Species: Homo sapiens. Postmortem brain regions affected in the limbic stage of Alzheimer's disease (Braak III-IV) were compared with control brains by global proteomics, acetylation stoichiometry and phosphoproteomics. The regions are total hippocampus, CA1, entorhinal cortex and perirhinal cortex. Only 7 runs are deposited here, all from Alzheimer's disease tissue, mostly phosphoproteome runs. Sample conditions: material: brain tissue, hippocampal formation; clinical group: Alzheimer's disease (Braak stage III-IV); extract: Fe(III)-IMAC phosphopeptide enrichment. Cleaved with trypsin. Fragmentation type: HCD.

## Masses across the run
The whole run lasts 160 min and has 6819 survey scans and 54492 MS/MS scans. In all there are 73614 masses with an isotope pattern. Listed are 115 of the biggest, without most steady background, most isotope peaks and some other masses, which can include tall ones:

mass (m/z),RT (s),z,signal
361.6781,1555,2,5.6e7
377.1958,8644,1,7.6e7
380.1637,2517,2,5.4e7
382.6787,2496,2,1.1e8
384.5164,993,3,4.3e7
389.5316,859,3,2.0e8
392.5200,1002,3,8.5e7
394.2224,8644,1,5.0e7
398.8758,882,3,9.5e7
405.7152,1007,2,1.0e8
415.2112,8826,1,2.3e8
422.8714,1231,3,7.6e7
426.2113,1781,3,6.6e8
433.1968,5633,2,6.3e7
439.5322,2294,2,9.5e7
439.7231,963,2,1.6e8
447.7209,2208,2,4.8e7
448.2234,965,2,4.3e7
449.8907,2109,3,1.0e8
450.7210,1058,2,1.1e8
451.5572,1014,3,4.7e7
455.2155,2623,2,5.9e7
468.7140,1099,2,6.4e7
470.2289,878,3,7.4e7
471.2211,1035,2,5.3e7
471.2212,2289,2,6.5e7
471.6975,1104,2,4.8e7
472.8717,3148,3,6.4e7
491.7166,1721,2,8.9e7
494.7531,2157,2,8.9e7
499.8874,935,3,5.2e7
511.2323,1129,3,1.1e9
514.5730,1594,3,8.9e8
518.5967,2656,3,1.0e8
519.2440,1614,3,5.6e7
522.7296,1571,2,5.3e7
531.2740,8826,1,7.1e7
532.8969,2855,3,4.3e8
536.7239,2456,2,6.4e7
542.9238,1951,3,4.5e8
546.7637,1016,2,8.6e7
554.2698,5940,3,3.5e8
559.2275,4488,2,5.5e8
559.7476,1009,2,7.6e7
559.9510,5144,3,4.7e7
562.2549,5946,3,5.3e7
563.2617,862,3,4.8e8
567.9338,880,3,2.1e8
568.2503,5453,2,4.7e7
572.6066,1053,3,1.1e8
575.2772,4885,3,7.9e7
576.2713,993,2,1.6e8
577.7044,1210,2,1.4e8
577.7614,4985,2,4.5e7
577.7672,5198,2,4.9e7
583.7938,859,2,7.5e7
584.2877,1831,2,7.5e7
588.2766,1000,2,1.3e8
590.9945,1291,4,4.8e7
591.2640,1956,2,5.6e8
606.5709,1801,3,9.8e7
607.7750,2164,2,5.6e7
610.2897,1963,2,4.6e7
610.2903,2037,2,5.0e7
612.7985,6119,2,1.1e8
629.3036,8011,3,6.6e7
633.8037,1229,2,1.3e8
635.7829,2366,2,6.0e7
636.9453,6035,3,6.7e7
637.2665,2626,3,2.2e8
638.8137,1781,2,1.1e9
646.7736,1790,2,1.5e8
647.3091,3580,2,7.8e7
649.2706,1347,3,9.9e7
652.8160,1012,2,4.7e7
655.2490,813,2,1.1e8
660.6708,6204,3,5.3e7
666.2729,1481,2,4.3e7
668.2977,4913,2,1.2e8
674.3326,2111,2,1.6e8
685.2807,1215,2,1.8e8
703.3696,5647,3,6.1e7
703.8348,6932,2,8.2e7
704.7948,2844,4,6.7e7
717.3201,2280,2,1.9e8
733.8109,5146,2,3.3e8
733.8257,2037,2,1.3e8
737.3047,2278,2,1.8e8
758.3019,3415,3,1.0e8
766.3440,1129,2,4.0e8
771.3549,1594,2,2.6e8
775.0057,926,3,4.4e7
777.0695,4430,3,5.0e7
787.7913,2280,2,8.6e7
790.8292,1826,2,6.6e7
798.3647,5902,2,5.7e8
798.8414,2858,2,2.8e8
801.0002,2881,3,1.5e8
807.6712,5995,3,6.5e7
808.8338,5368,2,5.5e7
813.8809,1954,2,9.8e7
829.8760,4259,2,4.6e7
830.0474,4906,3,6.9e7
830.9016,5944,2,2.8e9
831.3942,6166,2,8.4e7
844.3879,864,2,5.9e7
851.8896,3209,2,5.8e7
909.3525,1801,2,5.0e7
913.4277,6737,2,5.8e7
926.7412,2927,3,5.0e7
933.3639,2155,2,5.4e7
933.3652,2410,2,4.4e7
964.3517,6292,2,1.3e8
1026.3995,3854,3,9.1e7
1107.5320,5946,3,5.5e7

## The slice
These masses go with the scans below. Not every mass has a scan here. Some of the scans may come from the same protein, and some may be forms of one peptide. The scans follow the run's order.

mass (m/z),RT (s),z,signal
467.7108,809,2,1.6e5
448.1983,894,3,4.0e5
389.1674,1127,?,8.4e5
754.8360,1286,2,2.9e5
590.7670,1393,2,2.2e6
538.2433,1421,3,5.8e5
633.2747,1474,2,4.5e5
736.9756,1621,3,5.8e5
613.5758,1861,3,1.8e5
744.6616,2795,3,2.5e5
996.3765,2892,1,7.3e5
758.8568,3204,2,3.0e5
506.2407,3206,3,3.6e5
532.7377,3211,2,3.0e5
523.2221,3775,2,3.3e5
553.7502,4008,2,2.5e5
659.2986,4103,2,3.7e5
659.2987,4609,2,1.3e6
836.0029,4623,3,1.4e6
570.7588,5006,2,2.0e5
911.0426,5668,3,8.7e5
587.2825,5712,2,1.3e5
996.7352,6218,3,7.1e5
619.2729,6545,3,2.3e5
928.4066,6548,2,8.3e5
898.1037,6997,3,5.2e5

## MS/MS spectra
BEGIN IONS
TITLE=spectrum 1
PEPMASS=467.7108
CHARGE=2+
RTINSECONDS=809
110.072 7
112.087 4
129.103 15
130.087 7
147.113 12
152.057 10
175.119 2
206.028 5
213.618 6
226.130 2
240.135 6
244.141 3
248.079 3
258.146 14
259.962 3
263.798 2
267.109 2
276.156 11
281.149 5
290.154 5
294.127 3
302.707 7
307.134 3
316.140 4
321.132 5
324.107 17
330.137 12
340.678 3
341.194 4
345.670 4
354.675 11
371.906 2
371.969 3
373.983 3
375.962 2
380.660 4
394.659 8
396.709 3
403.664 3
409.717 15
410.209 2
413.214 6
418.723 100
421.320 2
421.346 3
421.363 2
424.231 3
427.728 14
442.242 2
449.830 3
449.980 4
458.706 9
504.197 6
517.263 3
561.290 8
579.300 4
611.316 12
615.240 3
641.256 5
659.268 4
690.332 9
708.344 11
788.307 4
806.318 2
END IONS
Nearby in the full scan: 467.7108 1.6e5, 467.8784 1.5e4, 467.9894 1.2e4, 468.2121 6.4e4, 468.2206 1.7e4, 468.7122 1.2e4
Assignment: RS(ph)PTHEK
Confidence: near certain
Source protein: Opalin (OPALIN, Q96PE5)
Annotation:
110.072 imm H
112.087 imm R-NH3
129.103 y1-H2O
130.087 y1-NH3
147.113 y1
226.130 b2-H3PO4
258.146 y2-H2O
267.109 HE internal
276.156 y2
281.149 b5-H3PO4^2
321.132 b5-H2O^2
324.107 b2
330.137 b5^2
345.670 b6-H3PO4^2
394.659 b6^2
413.214 y3
418.723 precursor-H3PO4^2
424.231 b4-H3PO4
458.706 precursor-H2O^2
504.197 b4-H2O
561.290 b5-H3PO4
611.316 y5
641.256 b5-H2O
659.268 b5
690.332 b6-H3PO4
788.307 b6

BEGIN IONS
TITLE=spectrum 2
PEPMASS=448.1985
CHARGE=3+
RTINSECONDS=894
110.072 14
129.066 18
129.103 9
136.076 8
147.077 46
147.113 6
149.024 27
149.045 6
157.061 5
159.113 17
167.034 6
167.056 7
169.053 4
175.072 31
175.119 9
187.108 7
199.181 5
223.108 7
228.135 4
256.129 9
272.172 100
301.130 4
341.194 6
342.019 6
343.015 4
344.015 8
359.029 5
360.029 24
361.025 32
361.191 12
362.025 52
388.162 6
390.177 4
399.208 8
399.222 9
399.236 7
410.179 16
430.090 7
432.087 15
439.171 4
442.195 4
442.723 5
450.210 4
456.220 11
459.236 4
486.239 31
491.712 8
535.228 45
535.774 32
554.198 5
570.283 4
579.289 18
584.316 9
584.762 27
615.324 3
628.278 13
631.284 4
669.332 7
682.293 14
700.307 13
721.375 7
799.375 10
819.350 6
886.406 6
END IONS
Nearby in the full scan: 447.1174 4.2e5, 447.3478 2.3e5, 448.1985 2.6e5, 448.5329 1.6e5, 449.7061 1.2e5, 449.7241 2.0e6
Assignment: SSVSYHKDS(ph)PR
Confidence: near certain
Source protein: Protein unc-13 homolog A (UNC13A, Q9UPW8)
Annotation:
110.072 imm H
136.076 imm Y
147.077 a2
157.061 b2-H2O
159.113 SV-CO internal
175.072 b2
175.119 y1
187.108 SV internal
256.129 b3-H2O
272.172 y2
301.130 YH internal
341.194 y3-H3PO4
361.191 y6-H3PO4^2
388.162 SYH internal
390.177 y9^3
410.179 y6^2
439.171 y3
442.195 precursor-H2O^3
442.723 y7-H3PO4^2
456.220 y4-H3PO4
486.239 y8-H3PO4^2
491.712 y7^2
535.228 y8^2
535.774 y9-H3PO4^2
554.198 y4
579.289 y10-H3PO4^2
584.316 y5-H3PO4
584.762 y9^2
628.278 y10^2
682.293 y5
721.375 y6-H3PO4
819.350 y6
886.406 b8-H2O

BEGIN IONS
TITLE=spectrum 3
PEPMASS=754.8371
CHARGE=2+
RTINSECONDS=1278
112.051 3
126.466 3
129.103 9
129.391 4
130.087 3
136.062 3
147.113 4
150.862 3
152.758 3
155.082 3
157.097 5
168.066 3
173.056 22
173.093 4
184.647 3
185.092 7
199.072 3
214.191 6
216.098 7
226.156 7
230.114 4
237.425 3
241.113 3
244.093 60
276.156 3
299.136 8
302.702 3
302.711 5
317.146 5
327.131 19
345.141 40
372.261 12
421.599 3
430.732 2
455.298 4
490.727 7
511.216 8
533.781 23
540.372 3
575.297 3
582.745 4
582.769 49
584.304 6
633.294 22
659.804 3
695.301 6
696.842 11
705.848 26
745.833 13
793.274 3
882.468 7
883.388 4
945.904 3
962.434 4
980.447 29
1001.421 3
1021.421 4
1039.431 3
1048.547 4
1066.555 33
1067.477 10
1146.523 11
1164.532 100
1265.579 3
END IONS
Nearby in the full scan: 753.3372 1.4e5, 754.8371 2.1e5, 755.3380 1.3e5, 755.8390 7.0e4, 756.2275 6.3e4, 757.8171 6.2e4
Assignment: DGATPSPSNET(ph)PKK
Confidence: very likely
Alternatives: DGATPSPS(ph)NETPKK, long shot
Source protein: Myristoylated alanine-rich C-kinase substrate (MARCKS, P29966)
Annotation for the first candidate:
129.103 y1-H2O
130.087 y1-NH3
147.113 y1
155.082 AT-H2O internal
157.097 PS-CO internal
173.056 b2
173.093 AT internal
185.092 PS internal
216.098 a3
226.156 PK internal
230.114 GAT internal
244.093 b3
299.136 PSN internal
317.146 a4
327.131 b4-H2O
345.141 b4
372.261 y3
455.298 y4-H3PO4
490.727 y8^2
511.216 b6-H2O
533.781 y10-H3PO4^2
582.769 y10^2
584.304 y11-H3PO4^2
633.294 y11^2
659.804 y12-H2O^2
695.301 b8-H2O
705.848 precursor-H3PO4^2
745.833 precursor-H2O^2
882.468 y8-H3PO4
883.388 y7
962.434 y8-H2O
980.447 y8
1039.431 b11-H3PO4
1066.555 y10-H3PO4
1067.477 y9
1146.523 y10-H2O
1164.532 y10
1265.579 y11

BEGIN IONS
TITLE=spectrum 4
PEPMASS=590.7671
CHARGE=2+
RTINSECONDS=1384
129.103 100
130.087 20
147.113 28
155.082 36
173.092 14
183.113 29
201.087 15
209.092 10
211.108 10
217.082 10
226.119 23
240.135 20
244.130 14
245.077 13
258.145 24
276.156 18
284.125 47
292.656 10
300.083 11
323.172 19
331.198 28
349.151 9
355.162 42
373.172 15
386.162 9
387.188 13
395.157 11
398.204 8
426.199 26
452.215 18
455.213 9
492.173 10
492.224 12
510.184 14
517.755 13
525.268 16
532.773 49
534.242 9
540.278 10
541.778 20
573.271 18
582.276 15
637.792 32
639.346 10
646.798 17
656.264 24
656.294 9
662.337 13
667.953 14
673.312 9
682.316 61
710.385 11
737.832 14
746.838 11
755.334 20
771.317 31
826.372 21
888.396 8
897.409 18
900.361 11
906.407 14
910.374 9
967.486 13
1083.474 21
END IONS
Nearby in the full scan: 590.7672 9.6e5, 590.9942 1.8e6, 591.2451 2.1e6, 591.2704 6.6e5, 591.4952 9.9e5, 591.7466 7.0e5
Assignment: PGEAAVASS(ph)PSK
Confidence: very likely
Alternatives: PGEAAVAS(ph)SPSK, long shot
Source protein: Myristoylated alanine-rich C-kinase substrate (MARCKS, P29966)
Annotation for the first candidate:
129.103 y1-H2O
130.087 y1-NH3
147.113 y1
155.082 b2
240.135 VAS-H2O internal
258.145 VAS internal
284.125 b3
331.198 y3
355.162 b4
398.204 a5
426.199 b5
525.268 b6
541.778 precursor-H3PO4^2
656.264 y6
755.334 y7
826.372 y8
897.409 y9
1083.474 y11

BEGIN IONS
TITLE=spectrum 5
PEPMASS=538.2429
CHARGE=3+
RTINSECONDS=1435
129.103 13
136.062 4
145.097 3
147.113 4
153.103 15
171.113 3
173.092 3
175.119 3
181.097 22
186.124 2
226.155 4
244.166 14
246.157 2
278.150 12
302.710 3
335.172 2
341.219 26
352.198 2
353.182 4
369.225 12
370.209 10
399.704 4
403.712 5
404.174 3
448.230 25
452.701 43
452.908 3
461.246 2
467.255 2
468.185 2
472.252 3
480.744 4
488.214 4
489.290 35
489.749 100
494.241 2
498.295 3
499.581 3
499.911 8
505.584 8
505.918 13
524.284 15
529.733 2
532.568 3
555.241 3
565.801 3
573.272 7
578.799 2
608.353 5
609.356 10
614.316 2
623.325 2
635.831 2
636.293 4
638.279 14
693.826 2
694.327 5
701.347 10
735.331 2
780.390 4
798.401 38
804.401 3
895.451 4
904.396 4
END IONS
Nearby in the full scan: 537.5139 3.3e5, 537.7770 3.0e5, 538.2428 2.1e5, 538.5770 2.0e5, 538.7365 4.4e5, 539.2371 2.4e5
Assignment: KGTT(ph)PPRSPEAS(ph)PK
Confidence: long shot
Alternatives: KGT(ph)TPPRSPEAS(ph)PK, long shot; KGTT(ph)PPRS(ph)PEASPK, long shot; KGT(ph)TPPRS(ph)PEASPK, long shot
Source protein: Junctophilin-1 (JPH1, Q9HDC5)
Annotation for the first candidate:
129.103 y1-H2O
147.113 y1
186.124 b2
226.155 y2-H2O
244.166 y2
370.209 b4-H3PO4
468.185 b4
505.584 precursor-H3PO4^3
505.918 precursor-H3PO4^3 M+1
524.284 y10-H3PO4^2
532.568 precursor-NH3^3
573.272 y10^2
636.293 b12-H3PO4^2
693.826 y13-H3PO4^2

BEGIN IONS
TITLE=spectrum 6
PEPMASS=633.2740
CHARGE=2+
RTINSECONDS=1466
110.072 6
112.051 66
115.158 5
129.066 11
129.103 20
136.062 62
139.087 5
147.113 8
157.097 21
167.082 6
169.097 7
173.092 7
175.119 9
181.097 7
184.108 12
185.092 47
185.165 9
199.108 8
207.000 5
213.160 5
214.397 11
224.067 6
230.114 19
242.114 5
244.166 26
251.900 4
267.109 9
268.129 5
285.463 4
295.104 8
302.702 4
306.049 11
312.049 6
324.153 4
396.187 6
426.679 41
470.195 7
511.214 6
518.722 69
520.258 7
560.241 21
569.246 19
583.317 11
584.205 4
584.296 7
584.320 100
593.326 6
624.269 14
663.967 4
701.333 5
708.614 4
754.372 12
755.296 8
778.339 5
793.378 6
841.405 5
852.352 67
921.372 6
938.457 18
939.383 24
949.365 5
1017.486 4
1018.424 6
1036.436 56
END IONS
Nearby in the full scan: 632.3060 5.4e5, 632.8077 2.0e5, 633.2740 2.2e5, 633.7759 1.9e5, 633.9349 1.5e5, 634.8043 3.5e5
Assignment: GATPSPSNET(ph)PK
Confidence: very likely
Alternatives: GATPSPS(ph)NETPK, long shot
Source protein: Myristoylated alanine-rich C-kinase substrate (MARCKS, P29966)
Annotation for the first candidate:
129.066 b2
129.103 y1-H2O
147.113 y1
157.097 PS-CO internal
167.082 PS-H2O internal
173.092 AT internal
181.097 TP-H2O internal
185.092 PS internal
199.108 TP internal
230.114 b3
244.166 y2
396.187 b5-H2O
426.679 y7^2
470.195 y8^2
518.722 y9^2
520.258 y10-H3PO4^2
560.241 y10-H2O^2
569.246 y10^2
624.269 precursor-H2O^2
754.372 y7-H3PO4
755.296 y6
841.405 y8-H3PO4
852.352 y7
921.372 y8-H2O
938.457 y9-H3PO4
939.383 y8
1018.424 y9-H2O
1036.436 y9

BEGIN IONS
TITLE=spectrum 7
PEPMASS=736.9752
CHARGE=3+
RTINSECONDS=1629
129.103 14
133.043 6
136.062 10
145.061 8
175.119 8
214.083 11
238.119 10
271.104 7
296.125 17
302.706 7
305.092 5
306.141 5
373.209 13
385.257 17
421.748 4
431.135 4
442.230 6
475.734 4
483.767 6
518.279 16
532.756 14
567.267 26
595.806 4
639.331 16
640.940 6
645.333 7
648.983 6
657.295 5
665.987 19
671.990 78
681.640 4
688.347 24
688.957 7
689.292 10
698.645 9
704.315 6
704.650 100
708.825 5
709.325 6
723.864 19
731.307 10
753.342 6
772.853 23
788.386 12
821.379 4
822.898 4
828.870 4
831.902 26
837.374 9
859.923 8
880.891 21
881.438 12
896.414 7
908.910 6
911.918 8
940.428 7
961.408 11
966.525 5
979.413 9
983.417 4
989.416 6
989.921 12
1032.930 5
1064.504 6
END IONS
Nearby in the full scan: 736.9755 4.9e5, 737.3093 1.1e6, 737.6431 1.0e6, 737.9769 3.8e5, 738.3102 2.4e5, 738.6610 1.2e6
Assignment: GSSGC(cam)SEAGGAGHEEGRAS(ph)PLR
Confidence: near certain
Source protein: (E3-independent) E2 ubiquitin-conjugating enzyme (UBE2O, Q9C0C9)
Annotation:
133.043 imm C(cam)
145.061 b2
175.119 y1
214.083 b3-H2O
271.104 b4-H2O
305.092 SGC(cam) internal
385.257 y3
431.135 b5-H2O
595.806 y11-H3PO4^2
688.347 y14-H3PO4^2
688.957 y20^3
689.292 y20^3 M+1
704.315 precursor-H3PO4^3
708.825 y13^2
709.325 y13^2 M+1
723.864 y15-H3PO4^2
731.307 precursor-NH3^3
772.853 y15^2
788.386 y16-H3PO4^2
831.902 y17-H3PO4^2
837.374 y16^2
880.891 y17^2
911.918 y18-H3PO4^2
940.428 y19-H3PO4^2
989.416 y19^2
989.921 y19^2 M+1
1032.930 y20^2

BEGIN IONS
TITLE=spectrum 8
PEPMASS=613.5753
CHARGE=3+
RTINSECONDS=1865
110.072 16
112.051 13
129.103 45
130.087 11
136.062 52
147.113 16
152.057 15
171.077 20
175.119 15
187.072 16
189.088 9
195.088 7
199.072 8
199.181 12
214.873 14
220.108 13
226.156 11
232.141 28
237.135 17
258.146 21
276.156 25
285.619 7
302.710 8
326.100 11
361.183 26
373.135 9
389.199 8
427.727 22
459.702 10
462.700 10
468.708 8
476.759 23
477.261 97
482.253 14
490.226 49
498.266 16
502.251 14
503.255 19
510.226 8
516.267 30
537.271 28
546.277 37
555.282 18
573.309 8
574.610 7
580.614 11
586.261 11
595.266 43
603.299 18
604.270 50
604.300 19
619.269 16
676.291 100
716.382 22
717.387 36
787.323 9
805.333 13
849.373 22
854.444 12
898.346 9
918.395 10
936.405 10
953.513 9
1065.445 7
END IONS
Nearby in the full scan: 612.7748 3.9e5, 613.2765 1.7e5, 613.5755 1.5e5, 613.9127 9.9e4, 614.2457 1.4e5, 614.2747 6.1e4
Assignment: LIHGEDS(ph)DSEGEEEGR
Confidence: likely
Alternatives: LIHGEDSDS(ph)EGEEEGR, long shot
Source protein: (E3-independent) E2 ubiquitin-conjugating enzyme (UBE2O, Q9C0C9)
Annotation for the first candidate:
110.072 imm H
175.119 y1
199.181 a2
232.141 y2
361.183 y3
468.708 b9-H3PO4^2
490.226 y4
619.269 y5
676.291 y6
787.323 y7-H2O
805.333 y7
849.373 b8-H3PO4
936.405 b9-H3PO4
1065.445 b10-H3PO4

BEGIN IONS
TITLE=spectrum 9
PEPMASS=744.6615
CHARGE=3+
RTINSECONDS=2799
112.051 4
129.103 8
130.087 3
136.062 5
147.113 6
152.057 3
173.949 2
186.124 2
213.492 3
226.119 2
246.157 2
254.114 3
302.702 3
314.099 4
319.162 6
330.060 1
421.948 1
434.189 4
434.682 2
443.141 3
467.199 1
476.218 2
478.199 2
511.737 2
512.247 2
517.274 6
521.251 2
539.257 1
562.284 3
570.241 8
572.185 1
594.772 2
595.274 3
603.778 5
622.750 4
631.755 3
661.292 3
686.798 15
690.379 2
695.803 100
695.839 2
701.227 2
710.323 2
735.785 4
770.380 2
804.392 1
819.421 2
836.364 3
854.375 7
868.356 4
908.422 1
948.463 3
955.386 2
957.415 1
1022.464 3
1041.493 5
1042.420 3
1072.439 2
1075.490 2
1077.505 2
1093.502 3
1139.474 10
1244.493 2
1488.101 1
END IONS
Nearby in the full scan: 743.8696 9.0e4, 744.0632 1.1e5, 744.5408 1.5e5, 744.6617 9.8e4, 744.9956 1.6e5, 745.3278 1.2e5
Assignment: AGGGGAGGPGASGPAAPSSPSS(ph)PSSAR
Confidence: likely
Alternatives: AGGGGAGGPGASGPAAPSSPS(ph)SPSSAR, long shot
Source protein: Ubiquitin carboxyl-terminal hydrolase 31 (USP31, Q70CQ4)
Annotation for the first candidate:
226.119 PGA internal
246.157 y2
434.682 y8^2
467.199 b8-H2O
478.199 y9^2
517.274 y5
521.251 y11-H3PO4^2
570.241 y11^2
710.323 b11
770.380 y8-H3PO4
836.364 b13-H2O
854.375 b13
868.356 y8
955.386 y9
1022.464 b15
1041.493 y11-H3PO4
1042.420 y10
1075.490 b16-H2O
1093.502 b16
1139.474 y11

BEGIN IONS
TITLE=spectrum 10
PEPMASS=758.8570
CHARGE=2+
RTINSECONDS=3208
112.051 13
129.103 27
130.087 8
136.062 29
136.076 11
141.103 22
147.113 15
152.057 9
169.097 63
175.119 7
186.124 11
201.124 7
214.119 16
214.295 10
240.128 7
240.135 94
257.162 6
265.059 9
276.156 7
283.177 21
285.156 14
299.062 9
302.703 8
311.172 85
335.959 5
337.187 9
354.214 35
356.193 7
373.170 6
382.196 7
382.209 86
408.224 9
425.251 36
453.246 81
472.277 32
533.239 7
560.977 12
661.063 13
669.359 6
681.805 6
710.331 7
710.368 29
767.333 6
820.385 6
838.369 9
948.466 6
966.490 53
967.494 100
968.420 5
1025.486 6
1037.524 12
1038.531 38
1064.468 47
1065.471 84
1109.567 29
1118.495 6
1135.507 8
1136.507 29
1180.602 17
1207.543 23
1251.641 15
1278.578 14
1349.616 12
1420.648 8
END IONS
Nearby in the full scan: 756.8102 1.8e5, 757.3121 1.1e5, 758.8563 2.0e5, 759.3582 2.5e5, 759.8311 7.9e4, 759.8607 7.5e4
Assignment: PAAAAAPEAGAS(ph)PVEK
Confidence: near certain
Source protein: Myristoylated alanine-rich C-kinase substrate (MARCKS, P29966)
Annotation:
129.103 y1-H2O
130.087 y1-NH3
141.103 a2
147.113 y1
169.097 b2
214.119 AAA internal
240.135 b3
265.059 S(ph)P internal
276.156 y2
283.177 a4
285.156 AAAA internal
311.172 b4
354.214 a5
382.209 b5
425.251 a6
453.246 b6
472.277 y4
669.359 y7-H3PO4
710.331 y15^2
767.333 y7
838.369 y8
966.490 y10-H3PO4
1037.524 y11-H3PO4
1064.468 y10
1135.507 y11

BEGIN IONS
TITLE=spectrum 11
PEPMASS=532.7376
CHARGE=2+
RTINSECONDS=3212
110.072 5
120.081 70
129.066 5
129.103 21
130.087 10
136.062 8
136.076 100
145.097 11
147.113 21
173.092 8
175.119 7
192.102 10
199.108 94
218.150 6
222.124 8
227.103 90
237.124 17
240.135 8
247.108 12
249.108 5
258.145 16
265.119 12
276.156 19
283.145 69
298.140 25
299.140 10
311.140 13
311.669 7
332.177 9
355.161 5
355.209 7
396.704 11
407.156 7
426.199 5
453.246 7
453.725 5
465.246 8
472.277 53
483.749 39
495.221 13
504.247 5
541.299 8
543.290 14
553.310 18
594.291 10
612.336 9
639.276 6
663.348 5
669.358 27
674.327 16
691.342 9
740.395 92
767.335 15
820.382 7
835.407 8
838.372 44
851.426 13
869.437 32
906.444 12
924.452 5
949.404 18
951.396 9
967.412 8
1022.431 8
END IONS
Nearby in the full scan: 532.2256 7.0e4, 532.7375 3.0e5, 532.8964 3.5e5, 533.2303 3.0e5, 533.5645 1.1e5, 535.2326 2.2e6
Against scan 10, this peptide measures about 452.24 Da lighter. Shared peaks include that scan's y1, y2, y4, y7 and y8.
Assignment: PEAGAS(ph)PVEK
Confidence: near certain
Source protein: Myristoylated alanine-rich C-kinase substrate (MARCKS, P29966)
Annotation:
129.066 AG internal
129.103 y1-H2O
130.087 y1-NH3
147.113 y1
199.108 a2
227.103 b2
258.145 y2-H2O
276.156 y2
298.140 b3
311.140 y5-H2O^2
355.161 b4
426.199 b5
472.277 y4
483.749 precursor-H3PO4^2
495.221 b6-H3PO4
541.299 y5-H3PO4
612.336 y6-H3PO4
639.276 y5
669.358 y7-H3PO4
691.342 b8-H3PO4
740.395 y8-H3PO4
767.335 y7
820.382 b9-H3PO4
838.372 y8
869.437 y9-H3PO4
949.404 y9-H2O
967.412 y9

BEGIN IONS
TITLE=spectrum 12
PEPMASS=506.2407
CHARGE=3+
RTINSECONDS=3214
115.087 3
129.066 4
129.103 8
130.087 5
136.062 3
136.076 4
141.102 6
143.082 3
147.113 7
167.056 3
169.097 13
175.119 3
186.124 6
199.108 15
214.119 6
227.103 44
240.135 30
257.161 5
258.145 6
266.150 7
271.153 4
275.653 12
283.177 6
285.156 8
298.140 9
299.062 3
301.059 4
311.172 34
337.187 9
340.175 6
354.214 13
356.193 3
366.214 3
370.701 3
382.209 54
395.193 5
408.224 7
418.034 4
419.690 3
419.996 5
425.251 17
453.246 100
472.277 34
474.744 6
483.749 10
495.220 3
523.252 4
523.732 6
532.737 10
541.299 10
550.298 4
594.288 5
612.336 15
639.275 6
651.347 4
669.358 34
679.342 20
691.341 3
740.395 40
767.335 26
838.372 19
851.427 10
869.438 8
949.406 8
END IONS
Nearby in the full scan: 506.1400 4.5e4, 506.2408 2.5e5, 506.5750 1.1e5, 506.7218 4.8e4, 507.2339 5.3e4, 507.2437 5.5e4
Same neutral mass as scan 10, in a different charge state and at about the same time. Shared peaks include that scan's b3, b4, b5, b6, y1, y4, y7 and y8.
Assignment: PAAAAAPEAGAS(ph)PVEK
Confidence: near certain
Source protein: Myristoylated alanine-rich C-kinase substrate (MARCKS, P29966)
Annotation:
115.087 AA-CO internal
129.066 AG internal
129.103 y1-H2O
130.087 y1-NH3
141.102 a2
143.082 AA internal
147.113 y1
169.097 b2
199.108 PE-CO internal
214.119 AAA internal
227.103 PE internal
240.135 b3
258.145 y2-H2O
271.153 y5-H3PO4^2
283.177 a4
285.156 AAAA internal
298.140 APE internal
311.172 b4
354.214 a5
370.701 y8-H3PO4^2
382.209 b5
419.690 y8^2
425.251 a6
453.246 b6
472.277 y4
483.749 y10-H3PO4^2
523.732 y10-H2O^2
532.737 y10^2
541.299 y5-H3PO4
550.298 b7
612.336 y6-H3PO4
639.275 y5
651.347 a8
669.358 y7-H3PO4
679.342 b8
740.395 y8-H3PO4
767.335 y7
838.372 y8
869.438 y9-H3PO4
949.406 y9-H2O

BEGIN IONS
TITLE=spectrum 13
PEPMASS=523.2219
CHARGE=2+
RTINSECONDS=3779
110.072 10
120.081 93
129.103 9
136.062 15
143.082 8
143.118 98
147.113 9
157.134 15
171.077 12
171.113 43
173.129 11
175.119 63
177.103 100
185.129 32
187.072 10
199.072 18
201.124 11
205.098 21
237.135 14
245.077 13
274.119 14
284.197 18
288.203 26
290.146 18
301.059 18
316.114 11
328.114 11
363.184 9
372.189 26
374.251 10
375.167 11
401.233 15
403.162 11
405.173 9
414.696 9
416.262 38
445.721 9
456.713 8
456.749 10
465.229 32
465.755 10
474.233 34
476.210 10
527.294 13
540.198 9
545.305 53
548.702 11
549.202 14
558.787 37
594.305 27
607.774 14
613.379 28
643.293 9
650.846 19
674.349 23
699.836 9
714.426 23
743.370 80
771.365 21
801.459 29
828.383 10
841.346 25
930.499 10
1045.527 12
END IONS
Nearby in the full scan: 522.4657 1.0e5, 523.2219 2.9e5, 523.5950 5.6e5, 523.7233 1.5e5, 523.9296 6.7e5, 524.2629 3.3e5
Assignment: GFS(ph)EEQLR
Confidence: near certain
Source protein: Transgelin-3 (TAGLN3, Q9UI15)
Annotation:
120.081 imm F
175.119 y1
177.103 a2
205.098 b2
274.119 b3-H3PO4
288.203 y2
372.189 y6-H3PO4^2
403.162 b4-H3PO4
416.262 y3
445.721 y7-H3PO4^2
474.233 precursor-H3PO4^2
527.294 y4-H2O
545.305 y4
674.349 y5
743.370 y6-H3PO4
841.346 y6

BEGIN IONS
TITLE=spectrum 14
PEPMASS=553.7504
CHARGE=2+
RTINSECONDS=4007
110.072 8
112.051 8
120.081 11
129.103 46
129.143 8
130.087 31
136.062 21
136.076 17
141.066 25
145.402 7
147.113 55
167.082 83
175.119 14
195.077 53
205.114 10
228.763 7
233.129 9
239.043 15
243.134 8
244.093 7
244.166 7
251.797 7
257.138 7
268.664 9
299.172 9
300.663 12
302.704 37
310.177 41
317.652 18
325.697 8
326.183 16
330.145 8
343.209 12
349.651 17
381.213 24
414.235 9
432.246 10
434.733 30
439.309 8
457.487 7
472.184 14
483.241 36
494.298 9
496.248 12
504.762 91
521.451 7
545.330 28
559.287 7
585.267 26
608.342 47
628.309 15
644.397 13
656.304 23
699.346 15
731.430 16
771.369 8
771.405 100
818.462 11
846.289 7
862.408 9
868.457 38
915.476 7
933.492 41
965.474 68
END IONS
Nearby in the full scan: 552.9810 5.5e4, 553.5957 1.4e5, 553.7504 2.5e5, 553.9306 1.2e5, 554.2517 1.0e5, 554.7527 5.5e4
Assignment: AS(ph)PYNLAYK
Confidence: near certain
Source protein: Renin receptor (ATP6AP2, O75787)
Annotation:
129.103 y1-H2O
130.087 y1-NH3
136.076 imm Y
141.066 b2-H3PO4
147.113 y1
239.043 b2
299.172 NLA internal
310.177 y2
381.213 y3
434.733 y7^2
494.298 y4
504.762 precursor-H3PO4^2
559.287 PYNLA internal
608.342 y5
628.309 b6-H3PO4
699.346 b7-H3PO4
771.405 y6
862.408 b8-H3PO4
868.457 y7

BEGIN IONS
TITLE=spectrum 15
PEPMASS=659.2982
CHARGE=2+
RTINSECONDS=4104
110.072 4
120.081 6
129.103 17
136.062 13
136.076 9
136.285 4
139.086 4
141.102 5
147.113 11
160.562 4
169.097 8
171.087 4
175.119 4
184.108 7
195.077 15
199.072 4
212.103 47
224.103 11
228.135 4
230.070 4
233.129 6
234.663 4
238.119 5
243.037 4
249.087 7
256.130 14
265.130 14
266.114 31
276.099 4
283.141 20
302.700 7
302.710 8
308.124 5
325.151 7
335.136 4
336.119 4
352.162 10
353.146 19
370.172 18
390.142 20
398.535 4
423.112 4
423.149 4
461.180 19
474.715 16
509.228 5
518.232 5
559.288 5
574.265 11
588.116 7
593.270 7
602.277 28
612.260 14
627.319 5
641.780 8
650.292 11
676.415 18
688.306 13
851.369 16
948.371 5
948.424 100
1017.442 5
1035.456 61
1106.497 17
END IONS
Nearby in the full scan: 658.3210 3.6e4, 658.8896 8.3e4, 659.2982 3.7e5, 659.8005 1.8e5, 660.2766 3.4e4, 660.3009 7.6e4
Assignment: NPASPYNLAY(ph)K
Confidence: near certain
Source protein: Renin receptor (ATP6AP2, O75787)
Annotation:
129.103 y1-H2O
136.076 imm Y
141.102 PA-CO internal
147.113 y1
169.097 PA internal
184.108 a2
195.077 b2-NH3
212.103 b2
228.135 NL internal
238.119 PAS-H2O internal
256.130 PAS internal
265.130 b3-H2O
266.114 b3-NH3
283.141 b3
352.162 b4-H2O
353.146 b4-NH3
370.172 b4
390.142 y2
461.180 y3
474.715 y7^2
509.228 y8-H2O^2
518.232 y8^2
559.288 PYNLA internal
574.265 y4
593.270 y10-H2O^2
602.277 y10^2
650.292 precursor-H2O^2
688.306 y5
851.369 y6
948.424 y7
1017.442 y8-H2O
1035.456 y8
1106.497 y9

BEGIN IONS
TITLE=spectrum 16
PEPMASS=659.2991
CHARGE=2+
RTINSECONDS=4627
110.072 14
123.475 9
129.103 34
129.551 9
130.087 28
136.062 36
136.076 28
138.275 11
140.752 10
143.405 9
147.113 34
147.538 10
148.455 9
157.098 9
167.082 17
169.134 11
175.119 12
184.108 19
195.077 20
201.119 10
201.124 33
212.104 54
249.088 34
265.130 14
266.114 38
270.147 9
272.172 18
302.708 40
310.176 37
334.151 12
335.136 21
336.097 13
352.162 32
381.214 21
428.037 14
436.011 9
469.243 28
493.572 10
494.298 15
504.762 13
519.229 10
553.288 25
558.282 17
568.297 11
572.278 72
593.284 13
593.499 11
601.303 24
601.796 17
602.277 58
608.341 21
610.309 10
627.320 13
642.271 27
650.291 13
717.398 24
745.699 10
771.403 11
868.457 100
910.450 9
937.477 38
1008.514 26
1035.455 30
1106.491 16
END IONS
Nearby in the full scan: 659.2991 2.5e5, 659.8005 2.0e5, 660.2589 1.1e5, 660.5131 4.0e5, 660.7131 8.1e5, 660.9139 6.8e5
Same precursor as scan 15, but 9 min later. A modification may sit on another residue here, which would move the fragments between the two sites. The peaks in common include that scan's b2, y1, y8, y9 and y10^2.
Assignment: NPAS(ph)PYNLAYK
Confidence: near certain
Source protein: Renin receptor (ATP6AP2, O75787)
Annotation:
129.103 y1-H2O
130.087 y1-NH3
136.076 imm Y
147.113 y1
184.108 a2
195.077 b2-NH3
212.104 b2
265.130 b3-H2O
266.114 b3-NH3
310.176 y2
336.097 PAS(ph) internal
352.162 b4-H3PO4
381.214 y3
469.243 y8-H3PO4^2
494.298 y4
504.762 y9-H3PO4^2
553.288 y10-H3PO4^2
602.277 y10^2
608.341 y5
610.309 precursor-H3PO4^2
650.291 precursor-H2O^2
771.403 y6
868.457 y7
910.450 b9-H3PO4
937.477 y8-H3PO4
1008.514 y9-H3PO4
1035.455 y8
1106.491 y9

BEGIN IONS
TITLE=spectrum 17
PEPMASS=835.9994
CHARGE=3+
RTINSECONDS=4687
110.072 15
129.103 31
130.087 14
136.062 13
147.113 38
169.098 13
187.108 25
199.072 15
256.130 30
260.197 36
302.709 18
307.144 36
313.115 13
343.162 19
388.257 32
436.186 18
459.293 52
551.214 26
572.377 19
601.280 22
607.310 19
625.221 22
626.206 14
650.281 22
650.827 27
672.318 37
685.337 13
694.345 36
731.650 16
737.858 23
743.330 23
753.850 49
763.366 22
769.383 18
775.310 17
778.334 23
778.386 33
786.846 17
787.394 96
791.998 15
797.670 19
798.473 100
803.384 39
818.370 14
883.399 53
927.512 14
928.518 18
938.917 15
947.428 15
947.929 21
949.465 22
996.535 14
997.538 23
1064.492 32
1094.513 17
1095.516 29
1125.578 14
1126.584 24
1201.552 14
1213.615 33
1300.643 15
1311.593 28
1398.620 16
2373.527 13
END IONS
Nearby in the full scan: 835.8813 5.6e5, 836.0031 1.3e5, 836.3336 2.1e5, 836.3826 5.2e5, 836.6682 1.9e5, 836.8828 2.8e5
Assignment: unassigned

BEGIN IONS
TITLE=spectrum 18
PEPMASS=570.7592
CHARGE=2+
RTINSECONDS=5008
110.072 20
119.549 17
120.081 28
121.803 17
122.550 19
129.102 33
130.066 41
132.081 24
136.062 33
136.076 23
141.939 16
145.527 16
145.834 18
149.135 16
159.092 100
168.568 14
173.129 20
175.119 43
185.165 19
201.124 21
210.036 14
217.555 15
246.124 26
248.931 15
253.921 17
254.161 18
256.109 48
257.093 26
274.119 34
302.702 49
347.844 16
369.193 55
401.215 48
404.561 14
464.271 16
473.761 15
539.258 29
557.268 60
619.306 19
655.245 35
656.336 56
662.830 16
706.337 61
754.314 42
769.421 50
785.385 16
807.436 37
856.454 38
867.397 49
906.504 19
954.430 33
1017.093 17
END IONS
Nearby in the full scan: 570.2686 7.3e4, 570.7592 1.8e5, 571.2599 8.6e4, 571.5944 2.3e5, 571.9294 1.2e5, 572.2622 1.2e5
Assignment: WSIVSS(ph)PER
Confidence: very likely
Alternatives: WSIVS(ph)SPER, long shot
Source protein: Tyrosine-protein phosphatase non-receptor type 13 (PTPN13, Q12923)
Annotation for the first candidate:
159.092 imm W
173.129 SI-CO internal
175.119 y1
201.124 SI internal
246.124 a2
256.109 b2-H2O
274.119 b2
369.193 b3-H2O
401.215 y3
557.268 y5-H3PO4
655.245 y5
656.336 y6-H3PO4
754.314 y6
769.421 y7-H3PO4
856.454 y8-H3PO4
867.397 y7
954.430 y8

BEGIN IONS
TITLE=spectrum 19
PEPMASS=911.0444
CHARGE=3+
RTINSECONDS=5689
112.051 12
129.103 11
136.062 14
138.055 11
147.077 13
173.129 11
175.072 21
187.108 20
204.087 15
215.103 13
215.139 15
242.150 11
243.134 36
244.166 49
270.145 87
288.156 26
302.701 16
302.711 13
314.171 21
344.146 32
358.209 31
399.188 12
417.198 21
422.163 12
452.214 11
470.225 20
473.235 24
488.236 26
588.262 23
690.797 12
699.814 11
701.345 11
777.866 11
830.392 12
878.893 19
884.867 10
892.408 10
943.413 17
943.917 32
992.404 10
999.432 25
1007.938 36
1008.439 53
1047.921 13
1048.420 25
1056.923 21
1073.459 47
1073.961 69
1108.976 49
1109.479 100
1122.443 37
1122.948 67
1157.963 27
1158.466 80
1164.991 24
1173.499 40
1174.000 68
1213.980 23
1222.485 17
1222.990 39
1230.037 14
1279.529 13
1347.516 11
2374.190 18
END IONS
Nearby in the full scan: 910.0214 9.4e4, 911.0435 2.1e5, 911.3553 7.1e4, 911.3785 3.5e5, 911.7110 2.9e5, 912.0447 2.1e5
Assignment: SSIEAMEESDRPC(cam)EIS(ph)EIDDNPK
Confidence: near certain
Source protein: Opalin (OPALIN, Q96PE5)
Annotation:
129.103 y1-H2O
147.077 a2
175.072 b2
215.139 IE-CO internal
243.134 IE internal
244.166 y2
270.145 b3-H2O
288.156 b3
314.171 IEA internal
344.146 IDD internal
358.209 y3
399.188 b4-H2O
417.198 b4
470.225 b5-H2O
473.235 y4
488.236 b5
588.262 y5
699.814 y12-H3PO4^2
701.345 y6
777.866 y13-H3PO4^2
830.392 y7
878.893 y15-H3PO4^2
943.413 y16-H3PO4^2
943.917 y16-H3PO4^2 M+1
992.404 y16^2
1007.938 y17-H3PO4^2
1008.439 y17-H3PO4^2 M+1
1047.921 y17-H2O^2
1048.420 y17-NH3^2
1056.923 y17^2
1073.459 y18-H3PO4^2
1073.961 y18-H3PO4^2 M+1
1108.976 y19-H3PO4^2
1109.479 y19-H3PO4^2 M+1
1122.443 y18^2
1122.948 y18^2 M+1
1157.963 y19^2
1173.499 y20-H3PO4^2
1174.000 y20-H3PO4^2 M+1
1213.980 y20-NH3^2
1222.485 y20^2
1222.990 y20^2 M+1
1230.037 y21-H3PO4^2

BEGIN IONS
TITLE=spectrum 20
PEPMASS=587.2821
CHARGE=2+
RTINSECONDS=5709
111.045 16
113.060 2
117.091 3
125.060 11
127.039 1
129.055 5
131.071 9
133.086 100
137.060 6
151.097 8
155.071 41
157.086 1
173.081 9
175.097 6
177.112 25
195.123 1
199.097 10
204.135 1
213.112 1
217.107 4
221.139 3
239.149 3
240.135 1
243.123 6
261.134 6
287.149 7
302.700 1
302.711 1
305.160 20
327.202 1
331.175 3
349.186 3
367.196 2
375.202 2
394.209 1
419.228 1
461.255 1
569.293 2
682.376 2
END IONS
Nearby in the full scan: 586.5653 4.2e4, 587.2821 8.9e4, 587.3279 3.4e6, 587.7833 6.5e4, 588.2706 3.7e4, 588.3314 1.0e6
Assignment: GPS(ph)GLLTYTGK
Confidence: very likely
Source protein: NADH-cytochrome b5 reductase 1 (CYB5R1, Q9UHQ9)
Annotation:
204.135 y2
394.209 b5-H3PO4
461.255 y9-H3PO4^2
569.293 y5
682.376 y6

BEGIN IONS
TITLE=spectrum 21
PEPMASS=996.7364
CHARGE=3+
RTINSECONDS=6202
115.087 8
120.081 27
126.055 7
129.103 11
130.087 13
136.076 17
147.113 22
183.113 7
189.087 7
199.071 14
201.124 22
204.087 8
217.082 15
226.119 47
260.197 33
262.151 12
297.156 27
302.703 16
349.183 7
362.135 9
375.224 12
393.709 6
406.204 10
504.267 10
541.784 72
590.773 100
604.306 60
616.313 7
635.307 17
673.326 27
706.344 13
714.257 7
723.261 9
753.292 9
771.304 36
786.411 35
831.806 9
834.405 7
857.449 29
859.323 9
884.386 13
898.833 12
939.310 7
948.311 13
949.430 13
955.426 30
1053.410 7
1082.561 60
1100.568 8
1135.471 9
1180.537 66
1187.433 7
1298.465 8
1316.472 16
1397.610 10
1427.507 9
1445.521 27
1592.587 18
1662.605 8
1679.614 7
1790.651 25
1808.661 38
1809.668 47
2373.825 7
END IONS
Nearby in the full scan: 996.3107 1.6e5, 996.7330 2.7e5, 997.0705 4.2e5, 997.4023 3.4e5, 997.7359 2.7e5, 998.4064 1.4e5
Assignment: ESYSDSMHSYEEFSEPQALS(ph)PTGSSR
Confidence: near certain
Source protein: Protein unc-13 homolog A (UNC13A, Q9UPW8)
Annotation:
120.081 imm F
136.076 imm Y
189.087 a2
199.071 b2-H2O
217.082 b2
226.119 PQ internal
262.151 y2
297.156 PQA internal
349.183 y3
362.135 b3-H2O
393.709 y8-H3PO4^2
406.204 y4
541.784 y11-H3PO4^2
590.773 y11^2
604.306 y6
673.326 y7-H3PO4
714.257 b12-H2O^2
723.261 b12^2
753.292 y7-H2O
771.304 y7
786.411 y8-H3PO4
857.449 y9-H3PO4
884.386 y8
955.426 y9
1082.561 y11-H3PO4
1180.537 y11
1187.433 b10
1298.465 b11-H2O
1316.472 b11
1427.507 b12-H2O
1445.521 b12
1592.587 b13
1679.614 b14
1790.651 b15-H2O
1808.661 b15
1809.668 b15 M+1

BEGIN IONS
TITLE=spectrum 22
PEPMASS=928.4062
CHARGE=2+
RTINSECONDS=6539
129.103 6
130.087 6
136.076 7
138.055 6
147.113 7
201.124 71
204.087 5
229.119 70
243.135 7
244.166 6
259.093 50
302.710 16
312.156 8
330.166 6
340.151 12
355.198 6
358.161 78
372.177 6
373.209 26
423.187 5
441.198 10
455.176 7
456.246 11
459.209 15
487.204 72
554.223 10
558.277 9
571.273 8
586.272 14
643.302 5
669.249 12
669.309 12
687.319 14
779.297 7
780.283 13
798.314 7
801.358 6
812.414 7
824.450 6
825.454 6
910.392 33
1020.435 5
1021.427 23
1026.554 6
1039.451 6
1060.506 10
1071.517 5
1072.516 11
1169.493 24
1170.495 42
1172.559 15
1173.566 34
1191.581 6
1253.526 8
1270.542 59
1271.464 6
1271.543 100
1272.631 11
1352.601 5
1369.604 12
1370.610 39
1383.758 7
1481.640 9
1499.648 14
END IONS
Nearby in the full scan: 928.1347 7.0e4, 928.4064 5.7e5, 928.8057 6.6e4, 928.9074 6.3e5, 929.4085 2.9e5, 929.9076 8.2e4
Assignment: DLEEVTMQLQDT(ph)PEK
Confidence: near certain
Source protein: Gamma-aminobutyric acid type B receptor subunit 2 (GABBR2, O75899)
Annotation:
129.103 y1-H2O
130.087 y1-NH3
147.113 y1
201.124 a2
229.119 b2
243.135 LE internal
259.093 EE internal
330.166 a3
340.151 b3-H2O
355.198 y3-H2O
358.161 b3
372.177 LEE internal
373.209 y3
456.246 y4-H3PO4
459.209 a4
487.204 b4
554.223 y4
558.277 a5
571.273 y5-H3PO4
586.272 b5
669.249 y5
669.309 b6-H2O
687.319 b6
779.297 y6-H2O
780.283 y6-NH3
812.414 y7-H3PO4
910.392 y7
1020.435 y8-H2O
1021.427 y8-NH3
1071.517 y9-H3PO4
1169.493 y9
1172.559 y10-H3PO4
1270.542 y10
1369.604 y11

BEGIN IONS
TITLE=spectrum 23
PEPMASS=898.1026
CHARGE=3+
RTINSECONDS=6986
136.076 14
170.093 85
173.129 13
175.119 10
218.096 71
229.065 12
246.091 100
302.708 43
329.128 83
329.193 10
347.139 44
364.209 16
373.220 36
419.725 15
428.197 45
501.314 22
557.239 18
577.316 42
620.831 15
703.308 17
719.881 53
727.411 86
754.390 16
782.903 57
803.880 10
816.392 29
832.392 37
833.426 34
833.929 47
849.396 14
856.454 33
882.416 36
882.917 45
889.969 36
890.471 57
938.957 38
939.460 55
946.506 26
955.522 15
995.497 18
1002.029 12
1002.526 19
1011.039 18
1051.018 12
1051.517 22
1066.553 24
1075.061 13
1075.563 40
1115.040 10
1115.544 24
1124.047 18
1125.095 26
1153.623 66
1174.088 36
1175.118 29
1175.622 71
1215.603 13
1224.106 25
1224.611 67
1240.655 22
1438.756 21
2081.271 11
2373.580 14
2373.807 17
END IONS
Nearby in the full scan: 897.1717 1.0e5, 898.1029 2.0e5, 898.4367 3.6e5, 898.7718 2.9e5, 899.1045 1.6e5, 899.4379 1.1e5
Assignment: NMTVEQLLTGS(ph)PTSPTVEPEKPTR
Confidence: near certain
Source protein: (E3-independent) E2 ubiquitin-conjugating enzyme (UBE2O, Q9C0C9)
Annotation:
175.119 y1
218.096 a2
229.065 b2-NH3
246.091 b2
329.128 b3-H2O
347.139 b3
364.209 y6^2
373.220 y3
419.725 y7-H2O^2
428.197 b4-H2O
501.314 y4
557.239 b5-H2O
577.316 y10^2
620.831 y11^2
703.308 b6
719.881 y13^2
727.411 y6
754.390 y14-H3PO4^2
782.903 y15-H3PO4^2
816.392 b7
833.426 y16-H3PO4^2
833.929 y16-H3PO4^2 M+1
856.454 y7
882.416 y16^2
882.917 y16^2 M+1
889.969 y17-H3PO4^2
890.471 y17-H3PO4^2 M+1
938.957 y17^2
939.460 y17^2 M+1
946.506 y18-H3PO4^2
955.522 y8
995.497 y18^2
1051.018 y19-NH3^2
1051.517 y19-NH3^2 M+1
1075.061 y20-H3PO4^2
1115.040 y20-H2O^2
1115.544 y20-NH3^2
1124.047 y20^2
1153.623 y10
1175.118 y22-H3PO4^2
1175.622 y22-H3PO4^2 M+1
1215.603 y22-NH3^2
1224.106 y22^2
1224.611 y22^2 M+1
1240.655 y11
1438.756 y13

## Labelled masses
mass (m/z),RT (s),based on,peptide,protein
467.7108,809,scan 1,RS(ph)PTHEK,OPALIN
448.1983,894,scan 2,SSVSYHKDS(ph)PR,UNC13A
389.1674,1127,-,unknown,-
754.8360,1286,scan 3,DGATPSPSNET(ph)PKK (site uncertain),MARCKS
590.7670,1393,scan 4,PGEAAVASS(ph)PSK (site uncertain),MARCKS
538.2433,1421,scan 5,KGTT(ph)PPRSPEAS(ph)PK (site uncertain),JPH1
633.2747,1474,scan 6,GATPSPSNET(ph)PK (site uncertain),MARCKS
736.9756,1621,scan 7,GSSGC(cam)SEAGGAGHEEGRAS(ph)PLR,UBE2O
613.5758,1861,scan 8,LIHGEDS(ph)DSEGEEEGR (site uncertain),UBE2O
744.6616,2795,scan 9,AGGGGAGGPGASGPAAPSSPSS(ph)PSSAR (site uncertain),USP31
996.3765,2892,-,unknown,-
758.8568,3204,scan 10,PAAAAAPEAGAS(ph)PVEK,MARCKS
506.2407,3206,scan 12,PAAAAAPEAGAS(ph)PVEK,MARCKS
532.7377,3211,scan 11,PEAGAS(ph)PVEK,MARCKS
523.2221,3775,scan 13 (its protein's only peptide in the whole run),GFS(ph)EEQLR,TAGLN3 (rests on one peptide)
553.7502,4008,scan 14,AS(ph)PYNLAYK,ATP6AP2
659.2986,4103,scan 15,NPASPYNLAY(ph)K,ATP6AP2
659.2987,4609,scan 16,NPAS(ph)PYNLAYK,ATP6AP2
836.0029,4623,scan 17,unknown,-
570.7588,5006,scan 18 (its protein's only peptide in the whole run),WSIVSS(ph)PER (site uncertain),PTPN13 (rests on one peptide)
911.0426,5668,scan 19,SSIEAMEESDRPC(cam)EIS(ph)EIDDNPK,OPALIN
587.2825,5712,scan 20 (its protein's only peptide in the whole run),GPS(ph)GLLTYTGK,CYB5R1 (rests on one peptide)
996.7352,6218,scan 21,ESYSDSMHSYEEFSEPQALS(ph)PTGSSR,UNC13A
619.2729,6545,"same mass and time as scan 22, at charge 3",DLEEVTMQLQDT(ph)PEK,GABBR2
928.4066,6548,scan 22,DLEEVTMQLQDT(ph)PEK,GABBR2
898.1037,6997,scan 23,NMTVEQLLTGS(ph)PTSPTVEPEKPTR,UBE2O

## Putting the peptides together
- Scans 1 and 19: 2 peptides of Opalin (OPALIN, Q96PE5). These scans cover residues 58-80 and 87-93 of its 141 residues.
- Scans 2 and 21: 2 peptides of Protein unc-13 homolog A (UNC13A, Q9UPW8). These scans cover residues 237-262 and 306-316 of its 1703 residues.
- Scans 3, 4, 6, 10, 11 and 12: 5 peptides of Myristoylated alanine-rich C-kinase substrate (MARCKS, P29966). These scans cover residues 19-30, 90-105 and 140-153 of its 332 residues.
- Scans 7, 8 and 23: 3 peptides of (E3-independent) E2 ubiquitin-conjugating enzyme (UBE2O, Q9C0C9). These scans cover residues 81-118 and 826-849 of its 1292 residues.
- Scans 14, 15 and 16: 2 peptides of Renin receptor (ATP6AP2, O75787). These scans cover residues 288-298 of its 350 residues.